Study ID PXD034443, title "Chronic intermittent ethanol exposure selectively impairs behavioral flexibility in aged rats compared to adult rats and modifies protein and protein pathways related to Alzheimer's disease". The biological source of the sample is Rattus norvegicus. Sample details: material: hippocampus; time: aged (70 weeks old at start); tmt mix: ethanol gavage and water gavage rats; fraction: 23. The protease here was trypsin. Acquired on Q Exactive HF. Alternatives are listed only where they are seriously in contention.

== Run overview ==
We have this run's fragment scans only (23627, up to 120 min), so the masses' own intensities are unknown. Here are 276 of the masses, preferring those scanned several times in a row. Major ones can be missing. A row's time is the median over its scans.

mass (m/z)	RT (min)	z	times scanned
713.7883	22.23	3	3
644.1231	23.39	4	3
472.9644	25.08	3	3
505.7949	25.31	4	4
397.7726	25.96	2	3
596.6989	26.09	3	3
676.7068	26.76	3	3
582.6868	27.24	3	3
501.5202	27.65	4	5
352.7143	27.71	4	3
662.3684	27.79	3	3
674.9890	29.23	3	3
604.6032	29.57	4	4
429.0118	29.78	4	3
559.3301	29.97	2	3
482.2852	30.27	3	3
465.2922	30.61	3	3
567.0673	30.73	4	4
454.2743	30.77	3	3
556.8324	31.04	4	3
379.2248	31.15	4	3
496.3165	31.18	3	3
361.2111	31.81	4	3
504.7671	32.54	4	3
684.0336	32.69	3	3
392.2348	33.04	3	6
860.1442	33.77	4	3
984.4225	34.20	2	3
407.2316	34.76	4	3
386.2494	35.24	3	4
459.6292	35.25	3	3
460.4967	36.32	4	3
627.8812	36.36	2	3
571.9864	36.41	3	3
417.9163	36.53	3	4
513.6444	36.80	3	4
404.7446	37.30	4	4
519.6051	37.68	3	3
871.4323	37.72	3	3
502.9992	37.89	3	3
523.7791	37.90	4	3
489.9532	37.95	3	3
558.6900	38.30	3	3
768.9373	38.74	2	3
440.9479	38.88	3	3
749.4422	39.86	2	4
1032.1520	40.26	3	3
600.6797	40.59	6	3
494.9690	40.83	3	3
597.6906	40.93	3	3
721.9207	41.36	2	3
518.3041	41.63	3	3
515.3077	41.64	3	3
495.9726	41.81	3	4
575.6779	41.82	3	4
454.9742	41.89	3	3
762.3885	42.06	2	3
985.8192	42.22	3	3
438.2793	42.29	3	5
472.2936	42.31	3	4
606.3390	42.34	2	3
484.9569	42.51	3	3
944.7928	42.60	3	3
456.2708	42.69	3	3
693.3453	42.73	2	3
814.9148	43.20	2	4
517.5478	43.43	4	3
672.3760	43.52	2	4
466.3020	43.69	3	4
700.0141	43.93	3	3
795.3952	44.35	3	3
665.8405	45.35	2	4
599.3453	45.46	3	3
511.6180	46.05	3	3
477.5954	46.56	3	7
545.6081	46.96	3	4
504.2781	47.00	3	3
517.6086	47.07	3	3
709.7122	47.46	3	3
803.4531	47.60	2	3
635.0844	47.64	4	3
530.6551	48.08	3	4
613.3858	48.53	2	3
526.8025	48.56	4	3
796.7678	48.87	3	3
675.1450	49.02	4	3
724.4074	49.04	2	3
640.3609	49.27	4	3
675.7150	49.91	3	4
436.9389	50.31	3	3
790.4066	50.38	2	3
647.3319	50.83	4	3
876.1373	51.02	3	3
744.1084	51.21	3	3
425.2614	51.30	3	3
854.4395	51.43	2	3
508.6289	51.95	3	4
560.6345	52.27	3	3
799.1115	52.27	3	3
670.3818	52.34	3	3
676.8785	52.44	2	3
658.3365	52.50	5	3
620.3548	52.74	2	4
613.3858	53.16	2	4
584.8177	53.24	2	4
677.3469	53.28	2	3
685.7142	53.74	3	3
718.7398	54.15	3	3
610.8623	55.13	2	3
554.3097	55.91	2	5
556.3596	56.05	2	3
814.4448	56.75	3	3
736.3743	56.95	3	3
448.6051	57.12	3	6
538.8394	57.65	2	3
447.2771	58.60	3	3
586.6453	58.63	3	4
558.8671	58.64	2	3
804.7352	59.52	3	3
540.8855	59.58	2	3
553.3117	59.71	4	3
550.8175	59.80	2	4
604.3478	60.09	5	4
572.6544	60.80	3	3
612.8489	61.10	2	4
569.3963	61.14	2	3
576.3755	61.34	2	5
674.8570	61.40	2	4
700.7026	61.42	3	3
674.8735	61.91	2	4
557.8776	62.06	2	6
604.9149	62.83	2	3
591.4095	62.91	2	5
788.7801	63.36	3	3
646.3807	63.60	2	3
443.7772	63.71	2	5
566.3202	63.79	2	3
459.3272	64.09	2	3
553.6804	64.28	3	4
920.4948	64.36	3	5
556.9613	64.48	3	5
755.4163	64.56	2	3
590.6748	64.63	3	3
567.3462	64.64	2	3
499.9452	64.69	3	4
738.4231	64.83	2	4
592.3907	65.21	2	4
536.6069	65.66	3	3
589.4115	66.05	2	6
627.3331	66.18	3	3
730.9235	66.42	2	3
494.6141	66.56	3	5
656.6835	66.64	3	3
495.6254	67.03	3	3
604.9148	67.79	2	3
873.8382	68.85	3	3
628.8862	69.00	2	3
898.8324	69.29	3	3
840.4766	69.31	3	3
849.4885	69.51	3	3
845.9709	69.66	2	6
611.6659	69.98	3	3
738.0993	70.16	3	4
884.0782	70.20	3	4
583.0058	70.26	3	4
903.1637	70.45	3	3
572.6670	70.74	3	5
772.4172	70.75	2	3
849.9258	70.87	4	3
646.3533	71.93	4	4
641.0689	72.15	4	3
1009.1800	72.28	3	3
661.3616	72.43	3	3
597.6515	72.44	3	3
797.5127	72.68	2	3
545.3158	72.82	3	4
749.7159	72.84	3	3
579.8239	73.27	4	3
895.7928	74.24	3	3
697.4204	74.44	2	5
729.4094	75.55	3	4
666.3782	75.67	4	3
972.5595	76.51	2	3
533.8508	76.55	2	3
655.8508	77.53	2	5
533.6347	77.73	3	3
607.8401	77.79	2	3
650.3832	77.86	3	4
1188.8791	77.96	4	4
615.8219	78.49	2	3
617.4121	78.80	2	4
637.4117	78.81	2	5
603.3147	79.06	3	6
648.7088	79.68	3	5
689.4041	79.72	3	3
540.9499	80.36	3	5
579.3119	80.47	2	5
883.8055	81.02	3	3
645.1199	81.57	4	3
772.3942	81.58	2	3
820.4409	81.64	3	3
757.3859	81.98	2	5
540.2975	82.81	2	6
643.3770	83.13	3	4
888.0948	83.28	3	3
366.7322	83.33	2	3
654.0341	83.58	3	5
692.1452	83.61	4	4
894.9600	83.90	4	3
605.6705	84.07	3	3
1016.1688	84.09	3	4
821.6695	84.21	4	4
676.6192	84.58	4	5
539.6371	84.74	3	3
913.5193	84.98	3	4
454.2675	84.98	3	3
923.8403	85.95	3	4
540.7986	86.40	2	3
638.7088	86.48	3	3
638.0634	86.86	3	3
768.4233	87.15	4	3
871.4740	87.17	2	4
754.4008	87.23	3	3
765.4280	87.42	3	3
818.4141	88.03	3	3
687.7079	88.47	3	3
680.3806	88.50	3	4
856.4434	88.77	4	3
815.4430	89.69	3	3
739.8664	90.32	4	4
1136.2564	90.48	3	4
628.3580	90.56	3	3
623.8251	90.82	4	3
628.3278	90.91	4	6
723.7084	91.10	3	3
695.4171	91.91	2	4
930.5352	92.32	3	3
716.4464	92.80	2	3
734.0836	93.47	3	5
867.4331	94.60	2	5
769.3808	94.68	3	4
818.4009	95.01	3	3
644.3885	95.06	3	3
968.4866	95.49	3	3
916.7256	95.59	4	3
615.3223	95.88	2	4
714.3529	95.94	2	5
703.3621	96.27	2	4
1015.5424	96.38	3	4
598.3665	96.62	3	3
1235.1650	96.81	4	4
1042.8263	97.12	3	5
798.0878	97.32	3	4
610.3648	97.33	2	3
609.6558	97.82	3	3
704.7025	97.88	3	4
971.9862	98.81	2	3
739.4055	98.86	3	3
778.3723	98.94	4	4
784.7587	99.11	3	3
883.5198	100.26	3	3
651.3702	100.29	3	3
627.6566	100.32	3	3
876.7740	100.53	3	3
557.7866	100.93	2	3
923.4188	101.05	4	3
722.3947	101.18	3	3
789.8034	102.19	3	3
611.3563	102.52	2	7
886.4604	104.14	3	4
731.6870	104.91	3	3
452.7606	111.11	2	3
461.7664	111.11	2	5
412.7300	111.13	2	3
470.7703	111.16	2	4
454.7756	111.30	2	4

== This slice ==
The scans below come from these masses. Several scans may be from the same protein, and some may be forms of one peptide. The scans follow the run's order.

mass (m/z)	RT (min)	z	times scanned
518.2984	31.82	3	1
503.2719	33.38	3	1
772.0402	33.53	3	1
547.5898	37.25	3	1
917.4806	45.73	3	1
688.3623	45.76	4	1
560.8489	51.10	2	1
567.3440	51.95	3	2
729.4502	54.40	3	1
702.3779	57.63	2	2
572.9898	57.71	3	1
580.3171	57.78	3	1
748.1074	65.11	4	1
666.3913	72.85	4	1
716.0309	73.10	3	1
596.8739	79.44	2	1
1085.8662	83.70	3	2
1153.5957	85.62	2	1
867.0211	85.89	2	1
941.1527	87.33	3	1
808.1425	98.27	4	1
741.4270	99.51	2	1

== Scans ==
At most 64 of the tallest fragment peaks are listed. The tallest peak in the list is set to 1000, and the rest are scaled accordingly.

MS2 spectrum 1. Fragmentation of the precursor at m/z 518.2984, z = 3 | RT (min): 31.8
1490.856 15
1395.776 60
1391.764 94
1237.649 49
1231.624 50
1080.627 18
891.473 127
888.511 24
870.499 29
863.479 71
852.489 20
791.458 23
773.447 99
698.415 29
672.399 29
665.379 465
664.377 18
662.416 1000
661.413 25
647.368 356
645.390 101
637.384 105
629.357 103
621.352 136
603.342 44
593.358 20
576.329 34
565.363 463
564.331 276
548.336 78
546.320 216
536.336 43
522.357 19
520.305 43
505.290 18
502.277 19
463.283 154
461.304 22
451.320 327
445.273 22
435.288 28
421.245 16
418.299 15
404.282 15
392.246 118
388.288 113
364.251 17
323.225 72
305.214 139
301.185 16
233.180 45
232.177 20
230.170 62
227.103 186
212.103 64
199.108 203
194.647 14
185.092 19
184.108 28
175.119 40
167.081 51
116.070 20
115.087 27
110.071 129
Fragment ions: 451.320 (y1), 565.363 (y2), 662.416 (y3), 791.458 (y4), 888.511 (y5), 392.246 (b1), 463.283 (b2), 564.331 (b3), 665.379 (b4), 891.473 (b6), 548.336 (y2-17), 645.390 (y3-17), 773.447 (y4-18), 870.499 (y5-18), 445.273 (b2-18), 546.320 (b3-18), 647.368 (b4-18), 364.251 (a1), 435.288 (a2), 536.336 (a3), 637.384 (a4), 863.479 (a6), 184.108 (internal-PN-28), 199.108 (internal-TP), 212.103 (internal-PN), 227.103 (internal-PE), 305.214 (intact tag)
Ranked matches:
* (tmtpro)-SATTPEPNK(tmtpro) (99%)
Source protein: Gamma-aminobutyric acid receptor subunit alpha-2 (Gabra2, P23576)

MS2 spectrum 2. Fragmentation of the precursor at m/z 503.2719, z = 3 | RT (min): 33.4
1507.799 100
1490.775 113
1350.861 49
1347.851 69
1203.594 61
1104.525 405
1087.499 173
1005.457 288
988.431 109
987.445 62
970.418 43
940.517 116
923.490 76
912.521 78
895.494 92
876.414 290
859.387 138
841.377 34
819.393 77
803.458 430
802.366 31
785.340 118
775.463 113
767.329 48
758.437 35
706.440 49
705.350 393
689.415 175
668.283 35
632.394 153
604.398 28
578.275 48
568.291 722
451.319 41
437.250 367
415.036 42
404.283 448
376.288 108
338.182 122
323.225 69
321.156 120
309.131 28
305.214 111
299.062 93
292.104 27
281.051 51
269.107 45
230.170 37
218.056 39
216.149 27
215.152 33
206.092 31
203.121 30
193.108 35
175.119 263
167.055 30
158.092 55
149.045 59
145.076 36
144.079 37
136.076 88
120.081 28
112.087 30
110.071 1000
Fragment ions: 175.119 (y1), 338.182 (y2), 437.250 (y3), 568.291 (y4), 705.350 (y5), 819.393 (y6), 876.414 (y7), 1005.457 (y8), 1104.525 (y9), 404.283 (b1), 632.394 (b3), 689.415 (b4), 803.458 (b5), 940.517 (b6), 158.092 (y1-17), 321.156 (y2-17), 802.366 (y6-17), 859.387 (y7-17), 987.445 (y8-18), 988.431 (y8-17), 1087.499 (y9-17), 923.490 (b6-17), 376.288 (a1), 604.398 (a3), 775.463 (a5), 912.521 (a6), 1507.799 (precursor), 269.107 (internal-HM), 309.131 (internal-GNH), 110.071 (immonium H), 112.087 (immonium R-17), 136.076 (immonium Y), 305.214 (intact tag)
Ranked matches:
* (tmtpro)-VVEGNHMVYR (99%)
Source protein: Cytohesin-2 (Cyth2, P63035)

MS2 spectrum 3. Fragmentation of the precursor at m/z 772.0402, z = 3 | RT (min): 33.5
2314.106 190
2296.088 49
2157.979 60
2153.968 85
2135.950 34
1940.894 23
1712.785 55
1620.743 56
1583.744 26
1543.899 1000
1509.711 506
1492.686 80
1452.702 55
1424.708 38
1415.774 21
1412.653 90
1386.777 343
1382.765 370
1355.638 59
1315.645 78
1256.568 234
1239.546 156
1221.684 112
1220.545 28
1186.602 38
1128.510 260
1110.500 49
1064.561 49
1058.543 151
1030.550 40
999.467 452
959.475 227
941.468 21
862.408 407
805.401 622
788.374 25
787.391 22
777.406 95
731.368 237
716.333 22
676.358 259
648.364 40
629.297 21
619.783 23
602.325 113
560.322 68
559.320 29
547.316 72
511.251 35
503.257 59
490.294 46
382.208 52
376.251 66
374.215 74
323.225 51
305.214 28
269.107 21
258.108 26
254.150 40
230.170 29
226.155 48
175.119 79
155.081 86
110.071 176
Fragment ions: 175.119 (y1), 374.215 (y3), 503.257 (y4), 602.325 (y5), 731.368 (y6), 862.408 (y7), 999.467 (y8), 1128.510 (y9), 1256.568 (y10), 1355.638 (y11), 1412.653 (y12), 1509.711 (y13), 376.251 (b1), 490.294 (b2), 547.316 (b3), 676.358 (b4), 805.401 (b5), 959.475 (b7), 1058.543 (b8), 1186.602 (b9), 1315.645 (b10), 1452.702 (b11), 1583.744 (b12), 1712.785 (b13), 1940.894 (b15), 1110.500 (y9-18), 1239.546 (y10-17), 619.783 (y10-18^2), 1492.686 (y13-17), 1620.743 (y14-18), 787.391 (b5-18), 788.374 (b5-17), 941.468 (b7-18), 648.364 (a4), 777.406 (a5), 1030.550 (a8), 1424.708 (a11), 2314.106 (precursor), 155.081 (internal-PG), 254.150 (internal-PGV), 258.108 (internal-QE), 269.107 (internal-HM), 382.208 (internal-PGVQ), 511.251 (internal-PGVQE), 110.071 (immonium H), 305.214 (intact tag)
Ranked matches:
* (tmtpro)-ANGEEPGVQEHMEVEQAR (99%)
Source protein: HSPB1-associated protein 1 (Hspbap1, Q5BKC6)

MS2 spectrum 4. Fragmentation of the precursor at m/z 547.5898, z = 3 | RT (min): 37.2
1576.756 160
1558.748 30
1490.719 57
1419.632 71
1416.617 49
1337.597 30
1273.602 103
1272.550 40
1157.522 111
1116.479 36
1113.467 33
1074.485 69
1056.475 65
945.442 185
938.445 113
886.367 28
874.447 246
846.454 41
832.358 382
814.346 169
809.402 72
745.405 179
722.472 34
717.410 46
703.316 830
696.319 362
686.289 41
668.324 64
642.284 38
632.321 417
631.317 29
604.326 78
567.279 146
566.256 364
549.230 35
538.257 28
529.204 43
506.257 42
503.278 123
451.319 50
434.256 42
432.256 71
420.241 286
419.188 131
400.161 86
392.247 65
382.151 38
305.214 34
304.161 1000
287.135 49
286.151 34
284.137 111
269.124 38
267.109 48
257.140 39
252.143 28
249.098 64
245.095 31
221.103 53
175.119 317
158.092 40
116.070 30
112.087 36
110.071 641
Fragment ions: 175.119 (y1), 304.161 (y2), 419.188 (y3), 566.256 (y4), 703.316 (y5), 832.358 (y6), 945.442 (y7), 1074.485 (y8), 420.241 (b1), 567.279 (b2), 696.319 (b3), 809.402 (b4), 938.445 (b5), 538.257 (b6^2), 1337.597 (b8), 158.092 (y1-17), 286.151 (y2-18), 287.135 (y2-17), 549.230 (y4-17), 686.289 (y5-17), 814.346 (y6-18), 1056.475 (y8-18), 1157.522 (y9-64), 503.278 (b2-64), 632.321 (b3-64), 745.405 (b4-64), 874.447 (b5-64), 1273.602 (b8-64), 392.247 (a1), 668.324 (a3), 249.098 (internal-EH-18), 267.109 (internal-EH), 400.161 (internal-HFD), 529.204 (internal-EHFD), 110.071 (immonium H), 112.087 (immonium R-17), 305.214 (intact tag)
Ranked matches:
* (tmtpro)-DM(ox)ELEHFDER (99%)
Source protein: Serine/threonine-protein kinase DCLK1 (Dclk1, A0A8I5ZWQ8)

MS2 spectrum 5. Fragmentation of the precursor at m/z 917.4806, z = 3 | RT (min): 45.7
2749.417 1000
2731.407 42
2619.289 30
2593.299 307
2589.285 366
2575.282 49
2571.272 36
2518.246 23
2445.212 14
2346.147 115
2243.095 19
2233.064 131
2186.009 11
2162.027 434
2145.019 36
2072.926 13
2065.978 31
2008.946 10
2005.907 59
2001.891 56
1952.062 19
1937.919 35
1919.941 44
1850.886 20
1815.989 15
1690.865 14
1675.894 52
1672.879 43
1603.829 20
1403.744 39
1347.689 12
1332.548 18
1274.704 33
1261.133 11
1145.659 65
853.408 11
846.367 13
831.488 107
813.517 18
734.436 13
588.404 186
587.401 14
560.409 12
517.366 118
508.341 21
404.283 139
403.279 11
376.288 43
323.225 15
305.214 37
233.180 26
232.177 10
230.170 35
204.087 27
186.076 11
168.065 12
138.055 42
Fragment ions: 508.341 (y2), 734.436 (y4), 831.488 (y5), 1145.659 (y8), 1274.704 (y9), 1403.744 (y10), 1603.829 (y12), 1690.865 (y13), 1850.886 (y14), 1937.919 (y15), 2008.946 (y16), 2065.978 (y17), 404.283 (b1), 517.366 (b2), 588.404 (b3), 813.517 (b6), 1347.689 (b11), 1919.941 (b16), 2243.095 (b19), 2145.019 (y18-18), 376.288 (a1), 560.409 (a3), 305.214 (intact tag)
Ranked matches:
* (tmtpro)-VLAPGASC(cam)SAEEEGTRPPEGK(tmtpro) (99%)
Source protein: Rab11 family-interacting protein 5 (Rab11fip5, A0A0G2K1W1)

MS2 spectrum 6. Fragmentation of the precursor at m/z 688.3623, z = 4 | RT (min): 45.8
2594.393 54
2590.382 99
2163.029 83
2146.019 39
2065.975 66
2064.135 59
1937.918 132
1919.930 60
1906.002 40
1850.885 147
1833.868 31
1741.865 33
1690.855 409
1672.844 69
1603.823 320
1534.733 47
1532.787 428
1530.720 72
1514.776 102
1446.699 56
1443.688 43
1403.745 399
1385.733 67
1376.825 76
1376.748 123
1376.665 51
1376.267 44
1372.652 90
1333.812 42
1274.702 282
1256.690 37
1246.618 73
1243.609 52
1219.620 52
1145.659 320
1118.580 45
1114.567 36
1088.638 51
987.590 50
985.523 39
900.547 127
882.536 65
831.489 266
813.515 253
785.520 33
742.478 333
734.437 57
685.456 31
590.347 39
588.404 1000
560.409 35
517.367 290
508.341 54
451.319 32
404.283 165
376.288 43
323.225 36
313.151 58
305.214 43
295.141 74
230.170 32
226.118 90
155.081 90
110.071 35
The same neutral mass as scan 5, at another charge and at about the same time. Shared peaks include that scan's y8, y9, y10, y12, y13, y14, y15 and y17.
Fragment ions: 451.319 (y1), 508.341 (y2), 734.437 (y4), 831.489 (y5), 987.590 (y6), 1088.638 (y7), 1145.659 (y8), 1274.702 (y9), 1403.745 (y10), 1532.787 (y11), 1603.823 (y12), 1690.855 (y13), 1850.885 (y14), 1937.918 (y15), 2065.975 (y17), 2163.029 (y18), 404.283 (b1), 517.367 (b2), 588.404 (b3), 685.456 (b4), 742.478 (b5), 813.515 (b6), 900.547 (b7), 1919.930 (b16), 1256.690 (y9-18), 1385.733 (y10-18), 1514.776 (y11-18), 1672.844 (y13-18), 1833.868 (y14-17), 2146.019 (y18-17), 882.536 (b7-18), 376.288 (a1), 560.409 (a3), 785.520 (a6), 155.081 (internal-PG), 226.118 (internal-APG), 313.151 (internal-PGAS), 305.214 (intact tag)
Ranked matches:
* (tmtpro)-VLAPGASC(cam)SAEEEGTRPPEGK(tmtpro) (99%)
Source protein: Rab11 family-interacting protein 5 (Rab11fip5, A0A0G2K1W1)

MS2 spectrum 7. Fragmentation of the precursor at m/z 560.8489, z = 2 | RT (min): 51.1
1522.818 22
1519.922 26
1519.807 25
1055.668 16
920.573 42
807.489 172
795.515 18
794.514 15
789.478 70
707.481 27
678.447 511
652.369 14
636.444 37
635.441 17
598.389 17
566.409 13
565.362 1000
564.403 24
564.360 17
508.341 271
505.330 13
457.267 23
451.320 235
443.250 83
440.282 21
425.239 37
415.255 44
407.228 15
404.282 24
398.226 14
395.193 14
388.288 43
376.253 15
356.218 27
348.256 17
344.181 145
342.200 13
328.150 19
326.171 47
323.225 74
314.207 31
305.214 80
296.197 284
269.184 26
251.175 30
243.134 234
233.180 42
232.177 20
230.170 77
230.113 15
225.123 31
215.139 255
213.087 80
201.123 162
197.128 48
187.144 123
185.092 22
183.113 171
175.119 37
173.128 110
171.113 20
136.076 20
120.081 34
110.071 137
Fragment ions: 451.320 (y1), 678.447 (y3), 243.134 (b2), 356.218 (b3), 443.250 (b4), 225.123 (b2-18), 425.239 (b4-18), 652.369 (b6-18), 215.139 (a2), 415.255 (a4), 296.197 (internal-LLS-18), 314.207 (internal-LLS), 305.214 (intact tag)
Ranked matches:
* (ac)-SLLSVQK(tmtpro) (30%)
Source protein: Nuclear receptor subfamily 5, group A, member 2, isoform CRA_a (Nr5a2, A6ICJ7), if the peptide is right

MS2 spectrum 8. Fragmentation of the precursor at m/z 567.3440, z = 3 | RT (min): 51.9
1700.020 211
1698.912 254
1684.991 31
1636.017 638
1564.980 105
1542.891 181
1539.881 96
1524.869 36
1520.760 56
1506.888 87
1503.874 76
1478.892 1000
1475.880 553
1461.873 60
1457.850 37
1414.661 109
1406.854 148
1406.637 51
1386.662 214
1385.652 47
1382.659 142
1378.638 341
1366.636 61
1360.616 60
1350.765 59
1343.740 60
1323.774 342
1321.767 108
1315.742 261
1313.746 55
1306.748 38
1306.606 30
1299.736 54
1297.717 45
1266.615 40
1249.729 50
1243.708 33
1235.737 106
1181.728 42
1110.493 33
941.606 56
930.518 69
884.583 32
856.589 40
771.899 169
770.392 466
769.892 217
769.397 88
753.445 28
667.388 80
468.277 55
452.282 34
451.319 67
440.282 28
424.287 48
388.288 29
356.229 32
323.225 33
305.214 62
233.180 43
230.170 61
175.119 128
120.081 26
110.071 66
Fragment ions: 175.119 (y1), 452.282 (b1), 884.583 (b2), 941.606 (b3), 1299.736 (b6), 1235.737 (b6-64), 424.287 (a1), 856.589 (a2), 1700.020 (precursor), 120.081 (immonium F), 305.214 (intact tag)
Ranked matches:
* (tmtpro)-FK(tmtpro)GPM(ox)NILR (90%)
Source protein: Gamma-aminobutyric acid receptor subunit alpha-2 (Gabra2, P23576)

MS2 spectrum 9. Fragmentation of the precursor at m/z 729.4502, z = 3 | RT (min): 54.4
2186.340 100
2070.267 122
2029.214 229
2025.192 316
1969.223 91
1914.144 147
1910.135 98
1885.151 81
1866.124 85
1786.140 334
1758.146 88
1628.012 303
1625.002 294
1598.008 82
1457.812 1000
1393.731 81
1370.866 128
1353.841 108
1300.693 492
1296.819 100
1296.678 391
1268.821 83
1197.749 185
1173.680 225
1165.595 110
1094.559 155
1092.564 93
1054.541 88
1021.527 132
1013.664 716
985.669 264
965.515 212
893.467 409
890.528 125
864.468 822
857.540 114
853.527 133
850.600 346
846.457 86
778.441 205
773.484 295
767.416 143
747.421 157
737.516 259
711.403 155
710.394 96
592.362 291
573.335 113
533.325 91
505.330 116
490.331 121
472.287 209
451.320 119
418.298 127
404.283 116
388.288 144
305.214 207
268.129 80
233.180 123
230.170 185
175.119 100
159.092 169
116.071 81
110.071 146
Fragment ions: 116.071 (y1), 890.528 (y6), 1173.680 (y9), 737.516 (b1), 850.600 (b2), 1013.664 (b3), 1197.749 (b5), 1296.819 (b6), 1353.841 (b7), 1786.140 (b8), 985.669 (a3), 1268.821 (a6), 1758.146 (a8), 2186.340 (precursor), 773.484 (internal-PSVGK(tmtpro)), 305.214 (intact tag)
Ranked matches:
* (tmtpro)-K(tmtpro)LYPSVGK(tmtpro)PSTP (99%)
Source protein: Mitochondrial fission process protein 1 (Mtfp1, A0ABK0M5K9)

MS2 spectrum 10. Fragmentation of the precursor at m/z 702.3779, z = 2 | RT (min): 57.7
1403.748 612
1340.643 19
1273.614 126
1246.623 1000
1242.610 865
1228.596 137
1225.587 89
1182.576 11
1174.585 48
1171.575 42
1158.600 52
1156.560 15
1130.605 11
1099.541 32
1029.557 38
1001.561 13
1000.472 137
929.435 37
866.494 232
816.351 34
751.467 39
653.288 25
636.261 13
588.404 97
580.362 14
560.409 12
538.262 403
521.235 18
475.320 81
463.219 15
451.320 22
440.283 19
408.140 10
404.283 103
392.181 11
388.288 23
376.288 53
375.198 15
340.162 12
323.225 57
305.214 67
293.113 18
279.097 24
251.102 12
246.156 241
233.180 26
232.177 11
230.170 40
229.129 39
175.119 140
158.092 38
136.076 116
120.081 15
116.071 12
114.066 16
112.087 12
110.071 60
Fragment ions: 175.119 (y1), 246.156 (y2), 375.198 (y3), 538.262 (y4), 653.288 (y5), 816.351 (y6), 929.435 (y7), 1000.472 (y8), 404.283 (b1), 475.320 (b2), 588.404 (b3), 751.467 (b4), 866.494 (b5), 1029.557 (b6), 1158.600 (b7), 158.092 (y1-17), 229.129 (y2-17), 521.235 (y4-17), 636.261 (y5-17), 376.288 (a1), 560.409 (a3), 1001.561 (a6), 1130.605 (a7), 1403.748 (precursor), 392.181 (internal-LYD), 408.140 (internal-DYE), 463.219 (internal-ALYD), 112.087 (immonium R-17), 136.076 (immonium Y), 305.214 (intact tag)
Ranked matches:
* (tmtpro)-VALYDYEAR (99%)
Source protein: Tyrosine-protein kinase Fyn (Fyn, Q62844) (or a close relative)

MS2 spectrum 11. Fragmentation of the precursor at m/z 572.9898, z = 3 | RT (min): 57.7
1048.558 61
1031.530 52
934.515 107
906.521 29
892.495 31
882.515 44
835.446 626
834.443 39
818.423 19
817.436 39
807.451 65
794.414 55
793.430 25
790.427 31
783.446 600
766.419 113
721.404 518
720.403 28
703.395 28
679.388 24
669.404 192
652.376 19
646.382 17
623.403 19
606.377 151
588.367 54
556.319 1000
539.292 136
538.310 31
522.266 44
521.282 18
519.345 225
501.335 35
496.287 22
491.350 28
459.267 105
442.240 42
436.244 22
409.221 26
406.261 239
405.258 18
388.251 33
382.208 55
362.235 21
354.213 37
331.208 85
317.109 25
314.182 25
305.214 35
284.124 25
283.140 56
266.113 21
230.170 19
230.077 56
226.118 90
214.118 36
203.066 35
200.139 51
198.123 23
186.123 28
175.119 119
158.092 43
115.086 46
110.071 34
Fragment ions: 175.119 (y1), 331.208 (y3), 459.267 (y4), 556.319 (y5), 669.404 (y6), 783.446 (y7), 882.515 (y8), 406.261 (b1), 519.345 (b2), 606.377 (b3), 721.404 (b4), 835.446 (b5), 934.515 (b6), 1048.558 (b7), 158.092 (y1-17), 314.182 (y3-17), 442.240 (y4-17), 539.292 (y5-17), 652.376 (y6-17), 766.419 (y7-17), 501.335 (b2-18), 588.367 (b3-18), 703.395 (b4-18), 817.436 (b5-18), 818.423 (b5-17), 1031.530 (b7-17), 491.350 (a2), 807.451 (a5), 906.521 (a6), 186.123 (internal-NV-28), 198.123 (internal-PQ-28), 203.066 (internal-SD), 214.118 (internal-NV), 226.118 (internal-PQ), 230.077 (internal-DN), 283.140 (internal-PQG), 317.109 (internal-SDN), 382.208 (internal-PQGV), 305.214 (intact tag)
Ranked matches:
* (tmtpro)-TLSDNVNLPQGVR (99%)
Source protein: Serine/threonine-protein kinase DCLK1 (Dclk1, A0A8I5ZWQ8)

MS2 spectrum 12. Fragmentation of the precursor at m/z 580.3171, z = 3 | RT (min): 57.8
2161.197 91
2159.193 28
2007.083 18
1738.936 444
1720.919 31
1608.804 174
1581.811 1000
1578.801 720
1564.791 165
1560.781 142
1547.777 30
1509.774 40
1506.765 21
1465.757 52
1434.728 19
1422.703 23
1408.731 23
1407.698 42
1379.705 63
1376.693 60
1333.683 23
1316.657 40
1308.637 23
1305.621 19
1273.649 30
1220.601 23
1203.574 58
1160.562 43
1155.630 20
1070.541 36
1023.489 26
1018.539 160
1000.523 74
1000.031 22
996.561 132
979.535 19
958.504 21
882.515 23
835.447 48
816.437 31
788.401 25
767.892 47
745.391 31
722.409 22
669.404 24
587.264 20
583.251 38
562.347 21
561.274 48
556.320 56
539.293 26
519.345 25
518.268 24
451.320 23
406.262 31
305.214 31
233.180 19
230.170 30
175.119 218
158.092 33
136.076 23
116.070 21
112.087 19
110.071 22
Relative to scan 11, the neutral mass is about 21.98 Da heavier. Shared peaks include that scan's b1, b2, y1, y5, y6 and y8. Moved by the same mass: that scan's b7 to 1070.541.
Fragment ions: 175.119 (y1), 556.320 (y5), 669.404 (y6), 882.515 (y8), 996.561 (y9), 1220.601 (y11), 1333.683 (y12), 406.262 (b1), 519.345 (b2), 1070.541 (b7), 1408.731 (b10), 1465.757 (b11), 158.092 (y1-17), 539.293 (y5-17), 979.535 (y9-17), 1203.574 (y11-17), 1316.657 (y12-17), 1738.936 (precursor), 112.087 (immonium R-17), 305.214 (intact tag)
Ranked matches:
* (tmtpro)-TLSDNVNLPQGVR plus a sodium ion in place of a proton (+21.982 Da), site not determined (90%)
Source protein: Serine/threonine-protein kinase DCLK1 (Dclk1, A0A8I5ZWQ8)

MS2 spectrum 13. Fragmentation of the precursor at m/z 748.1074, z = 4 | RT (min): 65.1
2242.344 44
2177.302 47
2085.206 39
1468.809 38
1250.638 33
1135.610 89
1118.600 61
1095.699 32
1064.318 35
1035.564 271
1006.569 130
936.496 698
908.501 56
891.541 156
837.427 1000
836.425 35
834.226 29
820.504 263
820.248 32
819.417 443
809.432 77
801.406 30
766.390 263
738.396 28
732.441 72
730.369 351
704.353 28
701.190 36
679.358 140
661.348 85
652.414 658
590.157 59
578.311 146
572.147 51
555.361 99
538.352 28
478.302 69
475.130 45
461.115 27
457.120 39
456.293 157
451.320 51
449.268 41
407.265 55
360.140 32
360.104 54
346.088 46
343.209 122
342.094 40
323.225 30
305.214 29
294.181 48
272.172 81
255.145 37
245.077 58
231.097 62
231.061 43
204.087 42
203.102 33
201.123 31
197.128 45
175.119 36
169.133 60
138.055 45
Fragment ions: 175.119 (y1), 272.172 (y2), 343.209 (y3), 456.293 (y4), 555.361 (y5), 652.414 (y6), 820.504 (y8), 891.541 (y9), 1006.569 (y10), 1135.610 (y11), 1250.638 (y12), 449.268 (b2), 578.311 (b3), 679.358 (b4), 766.390 (b5), 837.427 (b6), 936.496 (b7), 1035.564 (b8), 255.145 (y2-17), 732.441 (y7-17), 661.348 (b4-18), 819.417 (b6-18), 1118.600 (b9-18), 738.396 (a5), 809.432 (a6), 908.501 (a7), 169.133 (internal-PV-28), 197.128 (internal-PV), 201.123 (internal-VT), 203.102 (internal-ET-28), 231.061 (internal-DD), 231.097 (internal-ET), 245.077 (internal-ED), 294.181 (internal-PPV), 342.094 (internal-EDD-18), 346.088 (internal-DDD), 360.104 (internal-EDD), 360.140 (internal-TEE), 407.265 (internal-PPVI), 461.115 (internal-DDDD), 475.130 (internal-EDDD), 478.302 (internal-PPVIA), 305.214 (intact tag)
Ranked matches:
* (tmtpro)-GSETSAVVTEEDDDDEDAAPPVIAPR (99%)
Source protein: Serine/threonine-protein kinase PAK 2 (Pak2, Q64303)

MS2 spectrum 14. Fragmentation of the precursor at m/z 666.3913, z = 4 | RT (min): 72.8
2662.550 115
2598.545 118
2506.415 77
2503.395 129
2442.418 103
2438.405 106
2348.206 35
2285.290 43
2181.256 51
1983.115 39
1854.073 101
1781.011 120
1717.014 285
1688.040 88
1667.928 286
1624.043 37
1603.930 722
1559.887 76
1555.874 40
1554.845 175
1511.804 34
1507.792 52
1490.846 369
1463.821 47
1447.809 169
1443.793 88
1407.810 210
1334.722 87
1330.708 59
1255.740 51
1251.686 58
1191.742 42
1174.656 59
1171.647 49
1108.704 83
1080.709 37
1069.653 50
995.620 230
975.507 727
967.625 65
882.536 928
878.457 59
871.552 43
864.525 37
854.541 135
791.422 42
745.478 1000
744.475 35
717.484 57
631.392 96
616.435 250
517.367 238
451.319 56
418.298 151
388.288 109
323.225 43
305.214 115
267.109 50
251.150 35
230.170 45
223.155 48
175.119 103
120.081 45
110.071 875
Fragment ions: 175.119 (y1), 631.392 (y5), 791.422 (y6), 878.457 (y7), 975.507 (y8), 1407.810 (y9), 1554.845 (y10), 1667.928 (y11), 1781.011 (y12), 418.298 (b1), 517.367 (b2), 616.435 (b3), 745.478 (b4), 882.536 (b5), 995.620 (b6), 1108.704 (b7), 1255.740 (b8), 1688.040 (b9), 1490.846 (y10-64), 1603.930 (y11-64), 1717.014 (y12-64), 1854.073 (y13-64), 1983.115 (y14-64), 2181.256 (y16-64), 864.525 (b5-18), 1191.742 (b8-64), 1624.043 (b9-64), 717.484 (a4), 854.541 (a5), 967.625 (a6), 1080.709 (a7), 2662.550 (precursor), 223.155 (internal-HI-28), 251.150 (internal-HI), 267.109 (internal-EH), 110.071 (immonium H), 120.081 (immonium F), 305.214 (intact tag)
Ranked matches:
* (tmtpro)-IVVEHIIM(ox)K(tmtpro)PSC(cam)PLFVR (99%)
Source protein: Transmembrane protein 33 (Tmem33, Q9Z142)

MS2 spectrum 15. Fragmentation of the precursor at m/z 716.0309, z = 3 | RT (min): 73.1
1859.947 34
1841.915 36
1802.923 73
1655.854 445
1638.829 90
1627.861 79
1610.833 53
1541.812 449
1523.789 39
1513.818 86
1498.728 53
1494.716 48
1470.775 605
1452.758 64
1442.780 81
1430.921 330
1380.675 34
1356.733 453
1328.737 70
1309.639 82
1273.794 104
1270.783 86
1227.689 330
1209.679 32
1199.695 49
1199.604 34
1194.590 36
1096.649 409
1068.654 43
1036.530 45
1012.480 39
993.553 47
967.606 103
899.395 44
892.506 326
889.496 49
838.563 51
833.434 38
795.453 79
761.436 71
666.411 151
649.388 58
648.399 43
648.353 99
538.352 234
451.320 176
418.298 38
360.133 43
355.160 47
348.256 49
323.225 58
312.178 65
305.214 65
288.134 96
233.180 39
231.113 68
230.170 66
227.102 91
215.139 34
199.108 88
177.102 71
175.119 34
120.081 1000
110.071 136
Fragment ions: 451.320 (y1), 538.352 (y2), 666.411 (y3), 795.453 (y4), 892.506 (y5), 993.553 (y6), 215.139 (b2), 648.399 (y3-18), 649.388 (y3-17), 355.160 (internal-PEQ), 360.133 (internal-C(cam)AQ), 120.081 (immonium F), 305.214 (intact tag)
Ranked matches:
* LTDFGFC(cam)AQITPEQSK(tmtpro) (90%)
Source protein: Serine/threonine-protein kinase PAK 2 (Pak2, Q64303) (or a close relative)

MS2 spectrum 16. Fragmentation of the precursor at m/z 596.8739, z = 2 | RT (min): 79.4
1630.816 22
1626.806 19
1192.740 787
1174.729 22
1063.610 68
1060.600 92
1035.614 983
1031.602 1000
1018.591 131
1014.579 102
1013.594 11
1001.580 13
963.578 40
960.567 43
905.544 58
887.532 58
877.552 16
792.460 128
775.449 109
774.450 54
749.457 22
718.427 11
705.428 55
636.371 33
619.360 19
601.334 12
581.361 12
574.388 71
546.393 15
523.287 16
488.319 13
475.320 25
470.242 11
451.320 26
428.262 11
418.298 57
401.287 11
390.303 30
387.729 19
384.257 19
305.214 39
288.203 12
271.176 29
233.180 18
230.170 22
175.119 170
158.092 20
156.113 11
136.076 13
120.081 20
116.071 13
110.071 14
Fragment ions: 175.119 (y1), 288.203 (y2), 401.287 (y3), 488.319 (y4), 619.360 (y5), 718.427 (y6), 775.449 (y7), 418.298 (b1), 475.320 (b2), 574.388 (b3), 705.428 (b4), 792.460 (b5), 905.544 (b6), 158.092 (y1-17), 271.176 (y2-17), 384.257 (y3-17), 774.450 (b5-18), 887.532 (b6-18), 390.303 (a1), 546.393 (a3), 877.552 (a6), 1192.740 (precursor), 305.214 (intact tag)
Ranked matches:
* (tmtpro)-IGVMSLIR (99%)
Source protein: Chromodomain-helicase-DNA-binding protein 4 (Chd4, E9PU01)

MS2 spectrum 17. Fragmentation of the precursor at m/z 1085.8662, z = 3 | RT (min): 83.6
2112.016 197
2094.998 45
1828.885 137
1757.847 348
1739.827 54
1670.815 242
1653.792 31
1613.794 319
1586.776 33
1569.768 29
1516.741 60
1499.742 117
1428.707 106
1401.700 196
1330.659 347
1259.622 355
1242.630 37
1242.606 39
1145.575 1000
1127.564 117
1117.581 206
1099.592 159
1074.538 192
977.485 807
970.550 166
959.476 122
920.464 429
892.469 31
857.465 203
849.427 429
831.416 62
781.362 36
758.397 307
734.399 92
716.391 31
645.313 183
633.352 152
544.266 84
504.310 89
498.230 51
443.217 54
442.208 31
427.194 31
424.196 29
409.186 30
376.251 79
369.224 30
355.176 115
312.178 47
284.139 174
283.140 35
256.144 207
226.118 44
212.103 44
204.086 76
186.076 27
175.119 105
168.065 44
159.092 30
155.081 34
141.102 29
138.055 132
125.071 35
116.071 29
Fragment ions: 175.119 (y1), 312.178 (y2), 443.217 (y3), 544.266 (y4), 645.313 (y5), 758.397 (y6), 857.465 (y7), 970.550 (y8), 1099.592 (y9), 1259.622 (y10), 1330.659 (y11), 1401.700 (y12), 376.251 (b1), 504.310 (b2), 633.352 (b3), 734.399 (b4), 849.427 (b5), 920.464 (b6), 977.485 (b7), 1074.538 (b8), 1145.575 (b9), 1242.630 (b10), 1428.707 (b11), 1499.742 (b12), 1586.776 (b13), 1242.606 (y10-17), 1739.827 (y16-17), 716.391 (b4-18), 831.416 (b5-18), 959.476 (b7-18), 1127.564 (b9-18), 892.469 (a6), 1117.581 (a9), 155.081 (internal-GP), 212.103 (internal-PN), 226.118 (internal-AGP), 256.144 (internal-PW-28), 283.140 (internal-PNA), 284.139 (internal-PW), 355.176 (internal-APW), 442.208 (internal-PWAS), 159.092 (immonium W)
Ranked matches:
* (tmtpro)-AQETDAGPAPWASGPNAAC(cam)ELVLTTMHR (99%)
Source protein: Rab11 family-interacting protein 5 (Rab11fip5, A0A0G2K1W1)

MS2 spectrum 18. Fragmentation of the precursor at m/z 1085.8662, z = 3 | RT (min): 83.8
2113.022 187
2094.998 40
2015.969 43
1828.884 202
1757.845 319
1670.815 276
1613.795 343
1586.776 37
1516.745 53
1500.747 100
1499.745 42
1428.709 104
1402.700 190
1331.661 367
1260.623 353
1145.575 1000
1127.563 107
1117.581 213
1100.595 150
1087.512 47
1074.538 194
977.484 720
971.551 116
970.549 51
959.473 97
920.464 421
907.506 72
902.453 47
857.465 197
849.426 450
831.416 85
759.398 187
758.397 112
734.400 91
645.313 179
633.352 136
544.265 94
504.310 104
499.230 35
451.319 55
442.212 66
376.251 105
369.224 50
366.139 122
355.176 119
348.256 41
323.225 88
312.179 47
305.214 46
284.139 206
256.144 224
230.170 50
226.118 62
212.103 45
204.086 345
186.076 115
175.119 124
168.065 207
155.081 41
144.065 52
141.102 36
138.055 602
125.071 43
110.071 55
The same precursor as scan 17 and at about the same time. Shared peaks include scan 17's b13, y1, y2, y4, y5, y6, y7 and y8.
Fragment ions: 175.119 (y1), 312.179 (y2), 544.265 (y4), 645.313 (y5), 758.397 (y6), 857.465 (y7), 970.549 (y8), 376.251 (b1), 504.310 (b2), 633.352 (b3), 734.400 (b4), 849.426 (b5), 920.464 (b6), 977.484 (b7), 1074.538 (b8), 1145.575 (b9), 1428.709 (b11), 1499.745 (b12), 1586.776 (b13), 831.416 (b5-18), 902.453 (b6-18), 959.473 (b7-18), 1127.563 (b9-18), 348.256 (a1), 1117.581 (a9), 155.081 (internal-GP), 212.103 (internal-PN), 226.118 (internal-AGP), 256.144 (internal-PW-28), 284.139 (internal-PW), 355.176 (internal-APW), 499.230 (internal-PWASG), 110.071 (immonium H), 305.214 (intact tag)
Ranked matches:
* (tmtpro)-AQETDAGPAPWASGPNAAC(cam)ELVLTTMHR (99%)
Source protein: Rab11 family-interacting protein 5 (Rab11fip5, A0A0G2K1W1)

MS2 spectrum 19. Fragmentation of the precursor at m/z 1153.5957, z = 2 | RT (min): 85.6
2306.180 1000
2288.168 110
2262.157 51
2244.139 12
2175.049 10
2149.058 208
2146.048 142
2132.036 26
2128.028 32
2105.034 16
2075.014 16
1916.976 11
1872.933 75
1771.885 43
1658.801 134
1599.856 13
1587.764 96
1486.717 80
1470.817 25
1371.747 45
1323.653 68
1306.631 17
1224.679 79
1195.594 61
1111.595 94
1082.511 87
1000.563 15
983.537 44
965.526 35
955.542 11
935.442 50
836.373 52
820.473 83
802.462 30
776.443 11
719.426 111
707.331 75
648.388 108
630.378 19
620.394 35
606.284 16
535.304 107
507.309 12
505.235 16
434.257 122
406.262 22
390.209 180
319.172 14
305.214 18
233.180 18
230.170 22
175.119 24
Fragment ions: 175.119 (y1), 319.172 (y3), 390.209 (y4), 505.235 (y5), 606.284 (y6), 707.331 (y7), 836.373 (y8), 935.442 (y9), 1082.511 (y10), 1195.594 (y11), 1323.653 (y12), 1486.717 (y13), 1587.764 (y14), 1658.801 (y15), 1771.885 (y16), 1872.933 (y17), 434.257 (b1), 535.304 (b2), 648.388 (b3), 719.426 (b4), 820.473 (b5), 983.537 (b6), 1111.595 (b7), 1224.679 (b8), 1371.747 (b9), 1470.817 (b10), 1599.856 (b11), 1916.976 (b14), 1306.631 (y12-17), 630.378 (b3-18), 802.462 (b5-18), 965.526 (b6-18), 406.262 (a1), 507.309 (a2), 620.394 (a3), 955.542 (a6), 2306.180 (precursor), 305.214 (intact tag)
Ranked matches:
* (tmtpro)-ETIATYQLFVETTDASGR (99%)
Source protein: Cadherin-13 (Cdh13, F1M7X3)

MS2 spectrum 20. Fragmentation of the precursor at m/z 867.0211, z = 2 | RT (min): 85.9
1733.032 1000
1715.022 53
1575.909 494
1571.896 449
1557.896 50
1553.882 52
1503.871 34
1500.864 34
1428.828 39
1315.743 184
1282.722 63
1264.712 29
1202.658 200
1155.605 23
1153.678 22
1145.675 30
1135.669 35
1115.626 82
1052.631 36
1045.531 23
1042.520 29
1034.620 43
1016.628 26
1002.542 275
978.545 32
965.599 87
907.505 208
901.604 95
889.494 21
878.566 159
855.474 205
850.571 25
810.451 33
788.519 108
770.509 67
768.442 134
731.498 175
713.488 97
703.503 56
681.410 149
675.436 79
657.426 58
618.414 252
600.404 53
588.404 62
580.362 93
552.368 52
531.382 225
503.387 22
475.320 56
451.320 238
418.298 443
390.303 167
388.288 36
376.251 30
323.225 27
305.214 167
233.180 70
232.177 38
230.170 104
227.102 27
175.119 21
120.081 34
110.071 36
Fragment ions: 451.320 (y1), 580.362 (y2), 681.410 (y3), 768.442 (y4), 855.474 (y5), 1002.542 (y6), 1115.626 (y7), 1202.658 (y8), 1315.743 (y9), 418.298 (b1), 531.382 (b2), 618.414 (b3), 731.498 (b4), 878.566 (b5), 965.599 (b6), 1052.631 (b7), 1153.678 (b8), 1282.722 (b9), 600.404 (b3-18), 713.488 (b4-18), 1034.620 (b7-18), 1135.669 (b8-18), 1264.712 (b9-18), 390.303 (a1), 503.387 (a2), 703.503 (a4), 850.571 (a5), 1733.032 (precursor), 120.081 (immonium F), 305.214 (intact tag)
Ranked matches:
* (tmtpro)-IISIFSSTEK(tmtpro) (99%)
Source protein: Serine/threonine-protein kinase PAK 2 (Pak2, Q64303)

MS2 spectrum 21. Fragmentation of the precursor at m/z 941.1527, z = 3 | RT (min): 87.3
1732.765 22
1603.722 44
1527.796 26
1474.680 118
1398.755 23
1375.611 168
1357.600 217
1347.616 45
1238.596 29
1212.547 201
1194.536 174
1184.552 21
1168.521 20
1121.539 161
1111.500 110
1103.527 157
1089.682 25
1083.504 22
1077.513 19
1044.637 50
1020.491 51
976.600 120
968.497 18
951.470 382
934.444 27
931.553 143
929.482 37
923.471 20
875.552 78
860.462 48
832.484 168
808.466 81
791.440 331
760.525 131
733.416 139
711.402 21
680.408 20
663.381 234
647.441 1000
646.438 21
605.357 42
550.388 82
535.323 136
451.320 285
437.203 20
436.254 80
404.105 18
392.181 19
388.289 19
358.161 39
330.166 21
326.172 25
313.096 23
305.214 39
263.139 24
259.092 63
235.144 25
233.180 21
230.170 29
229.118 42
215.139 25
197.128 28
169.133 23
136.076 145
Fragment ions: 451.320 (y1), 550.388 (y2), 647.441 (y3), 760.525 (y4), 875.552 (y5), 976.600 (y6), 1089.682 (y7), 436.254 (b1), 535.323 (b2), 663.381 (b3), 791.440 (b4), 951.470 (b5), 1111.500 (b6), 1212.547 (b7), 1375.611 (b8), 1474.680 (b9), 1603.722 (b10), 1732.765 (b11), 934.444 (b5-17), 1194.536 (b7-18), 1357.600 (b8-18), 923.471 (a5), 1083.504 (a6), 1184.552 (a7), 1347.616 (a8), 169.133 (internal-PV-28), 197.128 (internal-PV), 215.139 (internal-IT), 229.118 (internal-VE), 235.144 (internal-YV-28), 259.092 (internal-EE), 263.139 (internal-YV), 326.172 (internal-DLP), 330.166 (internal-ITD), 358.161 (internal-VEE), 392.181 (internal-YVE), 136.076 (immonium Y), 305.214 (intact tag)
Ranked matches:
* (tmtpro)-MVQQC(cam)C(cam)TYVEEITDLPVK(tmtpro) (99%)
Source protein: 26S proteasome non-ATPase regulatory subunit 12 (Psmd12, Q5XIC6)

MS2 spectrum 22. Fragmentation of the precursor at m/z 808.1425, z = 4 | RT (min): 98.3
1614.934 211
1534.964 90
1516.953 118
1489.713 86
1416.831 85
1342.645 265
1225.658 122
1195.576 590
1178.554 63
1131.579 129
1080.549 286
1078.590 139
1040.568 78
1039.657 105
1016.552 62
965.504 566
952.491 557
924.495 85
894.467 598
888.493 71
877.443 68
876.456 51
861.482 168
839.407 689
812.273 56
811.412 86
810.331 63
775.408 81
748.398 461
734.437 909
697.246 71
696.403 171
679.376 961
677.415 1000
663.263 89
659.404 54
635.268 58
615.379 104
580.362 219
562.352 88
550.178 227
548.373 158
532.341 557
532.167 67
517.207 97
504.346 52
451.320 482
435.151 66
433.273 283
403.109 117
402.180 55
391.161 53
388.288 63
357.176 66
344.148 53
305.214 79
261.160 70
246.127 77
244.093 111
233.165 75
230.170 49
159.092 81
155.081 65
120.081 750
Fragment ions: 451.320 (y1), 580.362 (y2), 677.415 (y3), 734.437 (y4), 894.467 (y5), 965.504 (y6), 1078.590 (y7), 1225.658 (y8), 433.273 (b1), 532.341 (b2), 679.376 (b3), 839.407 (b4), 952.491 (b5), 1080.549 (b6), 1195.576 (b7), 1342.645 (b8), 1489.713 (b9), 562.352 (y2-18), 659.404 (y3-18), 876.456 (y5-18), 877.443 (y5-17), 615.379 (b3-64), 775.408 (b4-64), 888.493 (b5-64), 1016.552 (b6-64), 1131.579 (b7-64), 1178.554 (b7-17), 504.346 (a2), 811.412 (a4), 924.495 (a5), 155.081 (internal-GP), 233.165 (internal-IF-28), 244.093 (internal-QD), 261.160 (internal-IF), 357.176 (internal-LQD), 391.161 (internal-QDF), 402.180 (internal-C(cam)LQ), 403.109 (internal-GDDD), 435.151 (internal-FGDD), 517.207 (internal-C(cam)LQD), 120.081 (immonium F), 305.214 (intact tag)
Ranked matches:
* (tmtpro)-QVM(ox)C(cam)LQDFFGDDDIFIAC(cam)GPEK(tmtpro) (99%)
Source protein: Serine/threonine-protein kinase DCLK1 (Dclk1, A0A8I5ZWQ8)

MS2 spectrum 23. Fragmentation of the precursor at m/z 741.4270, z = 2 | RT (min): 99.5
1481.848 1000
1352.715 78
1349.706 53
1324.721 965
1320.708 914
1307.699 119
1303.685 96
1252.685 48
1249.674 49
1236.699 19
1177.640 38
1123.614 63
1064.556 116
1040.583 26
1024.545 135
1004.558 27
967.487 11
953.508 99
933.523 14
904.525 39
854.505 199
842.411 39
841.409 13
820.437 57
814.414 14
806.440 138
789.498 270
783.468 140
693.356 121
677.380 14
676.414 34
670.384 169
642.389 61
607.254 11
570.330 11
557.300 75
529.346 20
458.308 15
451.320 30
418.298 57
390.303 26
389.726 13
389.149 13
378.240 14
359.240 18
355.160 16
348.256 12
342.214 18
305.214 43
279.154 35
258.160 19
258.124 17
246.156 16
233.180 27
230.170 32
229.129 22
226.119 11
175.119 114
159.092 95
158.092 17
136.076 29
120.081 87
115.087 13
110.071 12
Fragment ions: 175.119 (y1), 246.156 (y2), 359.240 (y3), 458.308 (y4), 529.346 (y5), 676.414 (y6), 789.498 (y7), 904.525 (y8), 1064.556 (y9), 418.298 (b1), 693.356 (b3), 806.440 (b4), 953.508 (b5), 1024.545 (b6), 1123.614 (b7), 1236.699 (b8), 158.092 (y1-17), 229.129 (y2-17), 342.214 (y3-17), 390.303 (a1), 1481.848 (precursor), 389.149 (internal-C(cam)DI), 120.081 (immonium F), 305.214 (intact tag)
Ranked matches:
* (tmtpro)-LC(cam)DIFAVLAR (99%)
Source protein: Ran-binding protein 6 (Ranbp6, D4A634)

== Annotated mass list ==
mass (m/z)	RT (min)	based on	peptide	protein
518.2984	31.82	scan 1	(tmtpro)-SATTPEPNK(tmtpro)	Gabra2
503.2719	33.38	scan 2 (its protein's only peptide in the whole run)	(tmtpro)-VVEGNHMVYR	Cyth2 (rests on one peptide)
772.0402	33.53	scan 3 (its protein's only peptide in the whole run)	(tmtpro)-ANGEEPGVQEHMEVEQAR	Hspbap1 (rests on one peptide)
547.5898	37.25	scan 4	(tmtpro)-DM(ox)ELEHFDER	Dclk1
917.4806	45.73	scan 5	(tmtpro)-VLAPGASC(cam)SAEEEGTRPPEGK(tmtpro)	Rab11fip5
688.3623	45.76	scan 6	(tmtpro)-VLAPGASC(cam)SAEEEGTRPPEGK(tmtpro)	Rab11fip5
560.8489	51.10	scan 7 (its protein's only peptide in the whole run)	(ac)-SLLSVQK(tmtpro) (only a guess)	Nr5a2, if the peptide is right (rests on one peptide)
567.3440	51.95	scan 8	(tmtpro)-FK(tmtpro)GPM(ox)NILR	Gabra2
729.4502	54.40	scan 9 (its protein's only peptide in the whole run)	(tmtpro)-K(tmtpro)LYPSVGK(tmtpro)PSTP	Mtfp1 (rests on one peptide)
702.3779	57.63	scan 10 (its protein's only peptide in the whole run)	(tmtpro)-VALYDYEAR	Fyn (or a close relative) (rests on one peptide)
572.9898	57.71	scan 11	(tmtpro)-TLSDNVNLPQGVR	Dclk1
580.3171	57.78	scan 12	(tmtpro)-TLSDNVNLPQGVR + a sodium ion in place of a proton (+21.982 Da) (site open)	Dclk1
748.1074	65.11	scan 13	(tmtpro)-GSETSAVVTEEDDDDEDAAPPVIAPR	Pak2
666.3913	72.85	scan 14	(tmtpro)-IVVEHIIM(ox)K(tmtpro)PSC(cam)PLFVR	Tmem33
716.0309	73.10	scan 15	LTDFGFC(cam)AQITPEQSK(tmtpro)	Pak2 (or a close relative)
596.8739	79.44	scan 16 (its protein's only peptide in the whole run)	(tmtpro)-IGVMSLIR	Chd4 (rests on one peptide)
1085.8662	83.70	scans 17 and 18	(tmtpro)-AQETDAGPAPWASGPNAAC(cam)ELVLTTMHR	Rab11fip5
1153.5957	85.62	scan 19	(tmtpro)-ETIATYQLFVETTDASGR	Cdh13
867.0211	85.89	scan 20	(tmtpro)-IISIFSSTEK(tmtpro)	Pak2
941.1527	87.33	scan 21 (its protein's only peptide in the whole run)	(tmtpro)-MVQQC(cam)C(cam)TYVEEITDLPVK(tmtpro)	Psmd12 (rests on one peptide)
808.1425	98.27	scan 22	(tmtpro)-QVM(ox)C(cam)LQDFFGDDDIFIAC(cam)GPEK(tmtpro)	Dclk1
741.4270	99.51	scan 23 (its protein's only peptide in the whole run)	(tmtpro)-LC(cam)DIFAVLAR	Ranbp6 (rests on one peptide)

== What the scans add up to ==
- Scans 1 and 8: 2 peptides of Gamma-aminobutyric acid receptor subunit alpha-2 (Gabra2, P23576). These scans cover residues 104-112 and 390-398 of its 451 residues.
- Scans 4, 11, 12 and 22: 3 peptides of Serine/threonine-protein kinase DCLK1 (Dclk1, A0A8I5ZWQ8). These scans cover residues 6-15, 94-106 and 241-262 of its 756 residues.
- Scans 5, 6, 17 and 18: 2 peptides of Rab11 family-interacting protein 5 (Rab11fip5, A0A0G2K1W1). These scans cover residues 88-115 and 411-431 of its 1317 residues.
- Scans 13, 15 and 20: 3 peptides of Serine/threonine-protein kinase PAK 2 (Pak2, Q64303). These scans cover residues 53-62, 161-186 and 384-399 of its 524 residues. 1 of the peptides could also come from a close relative.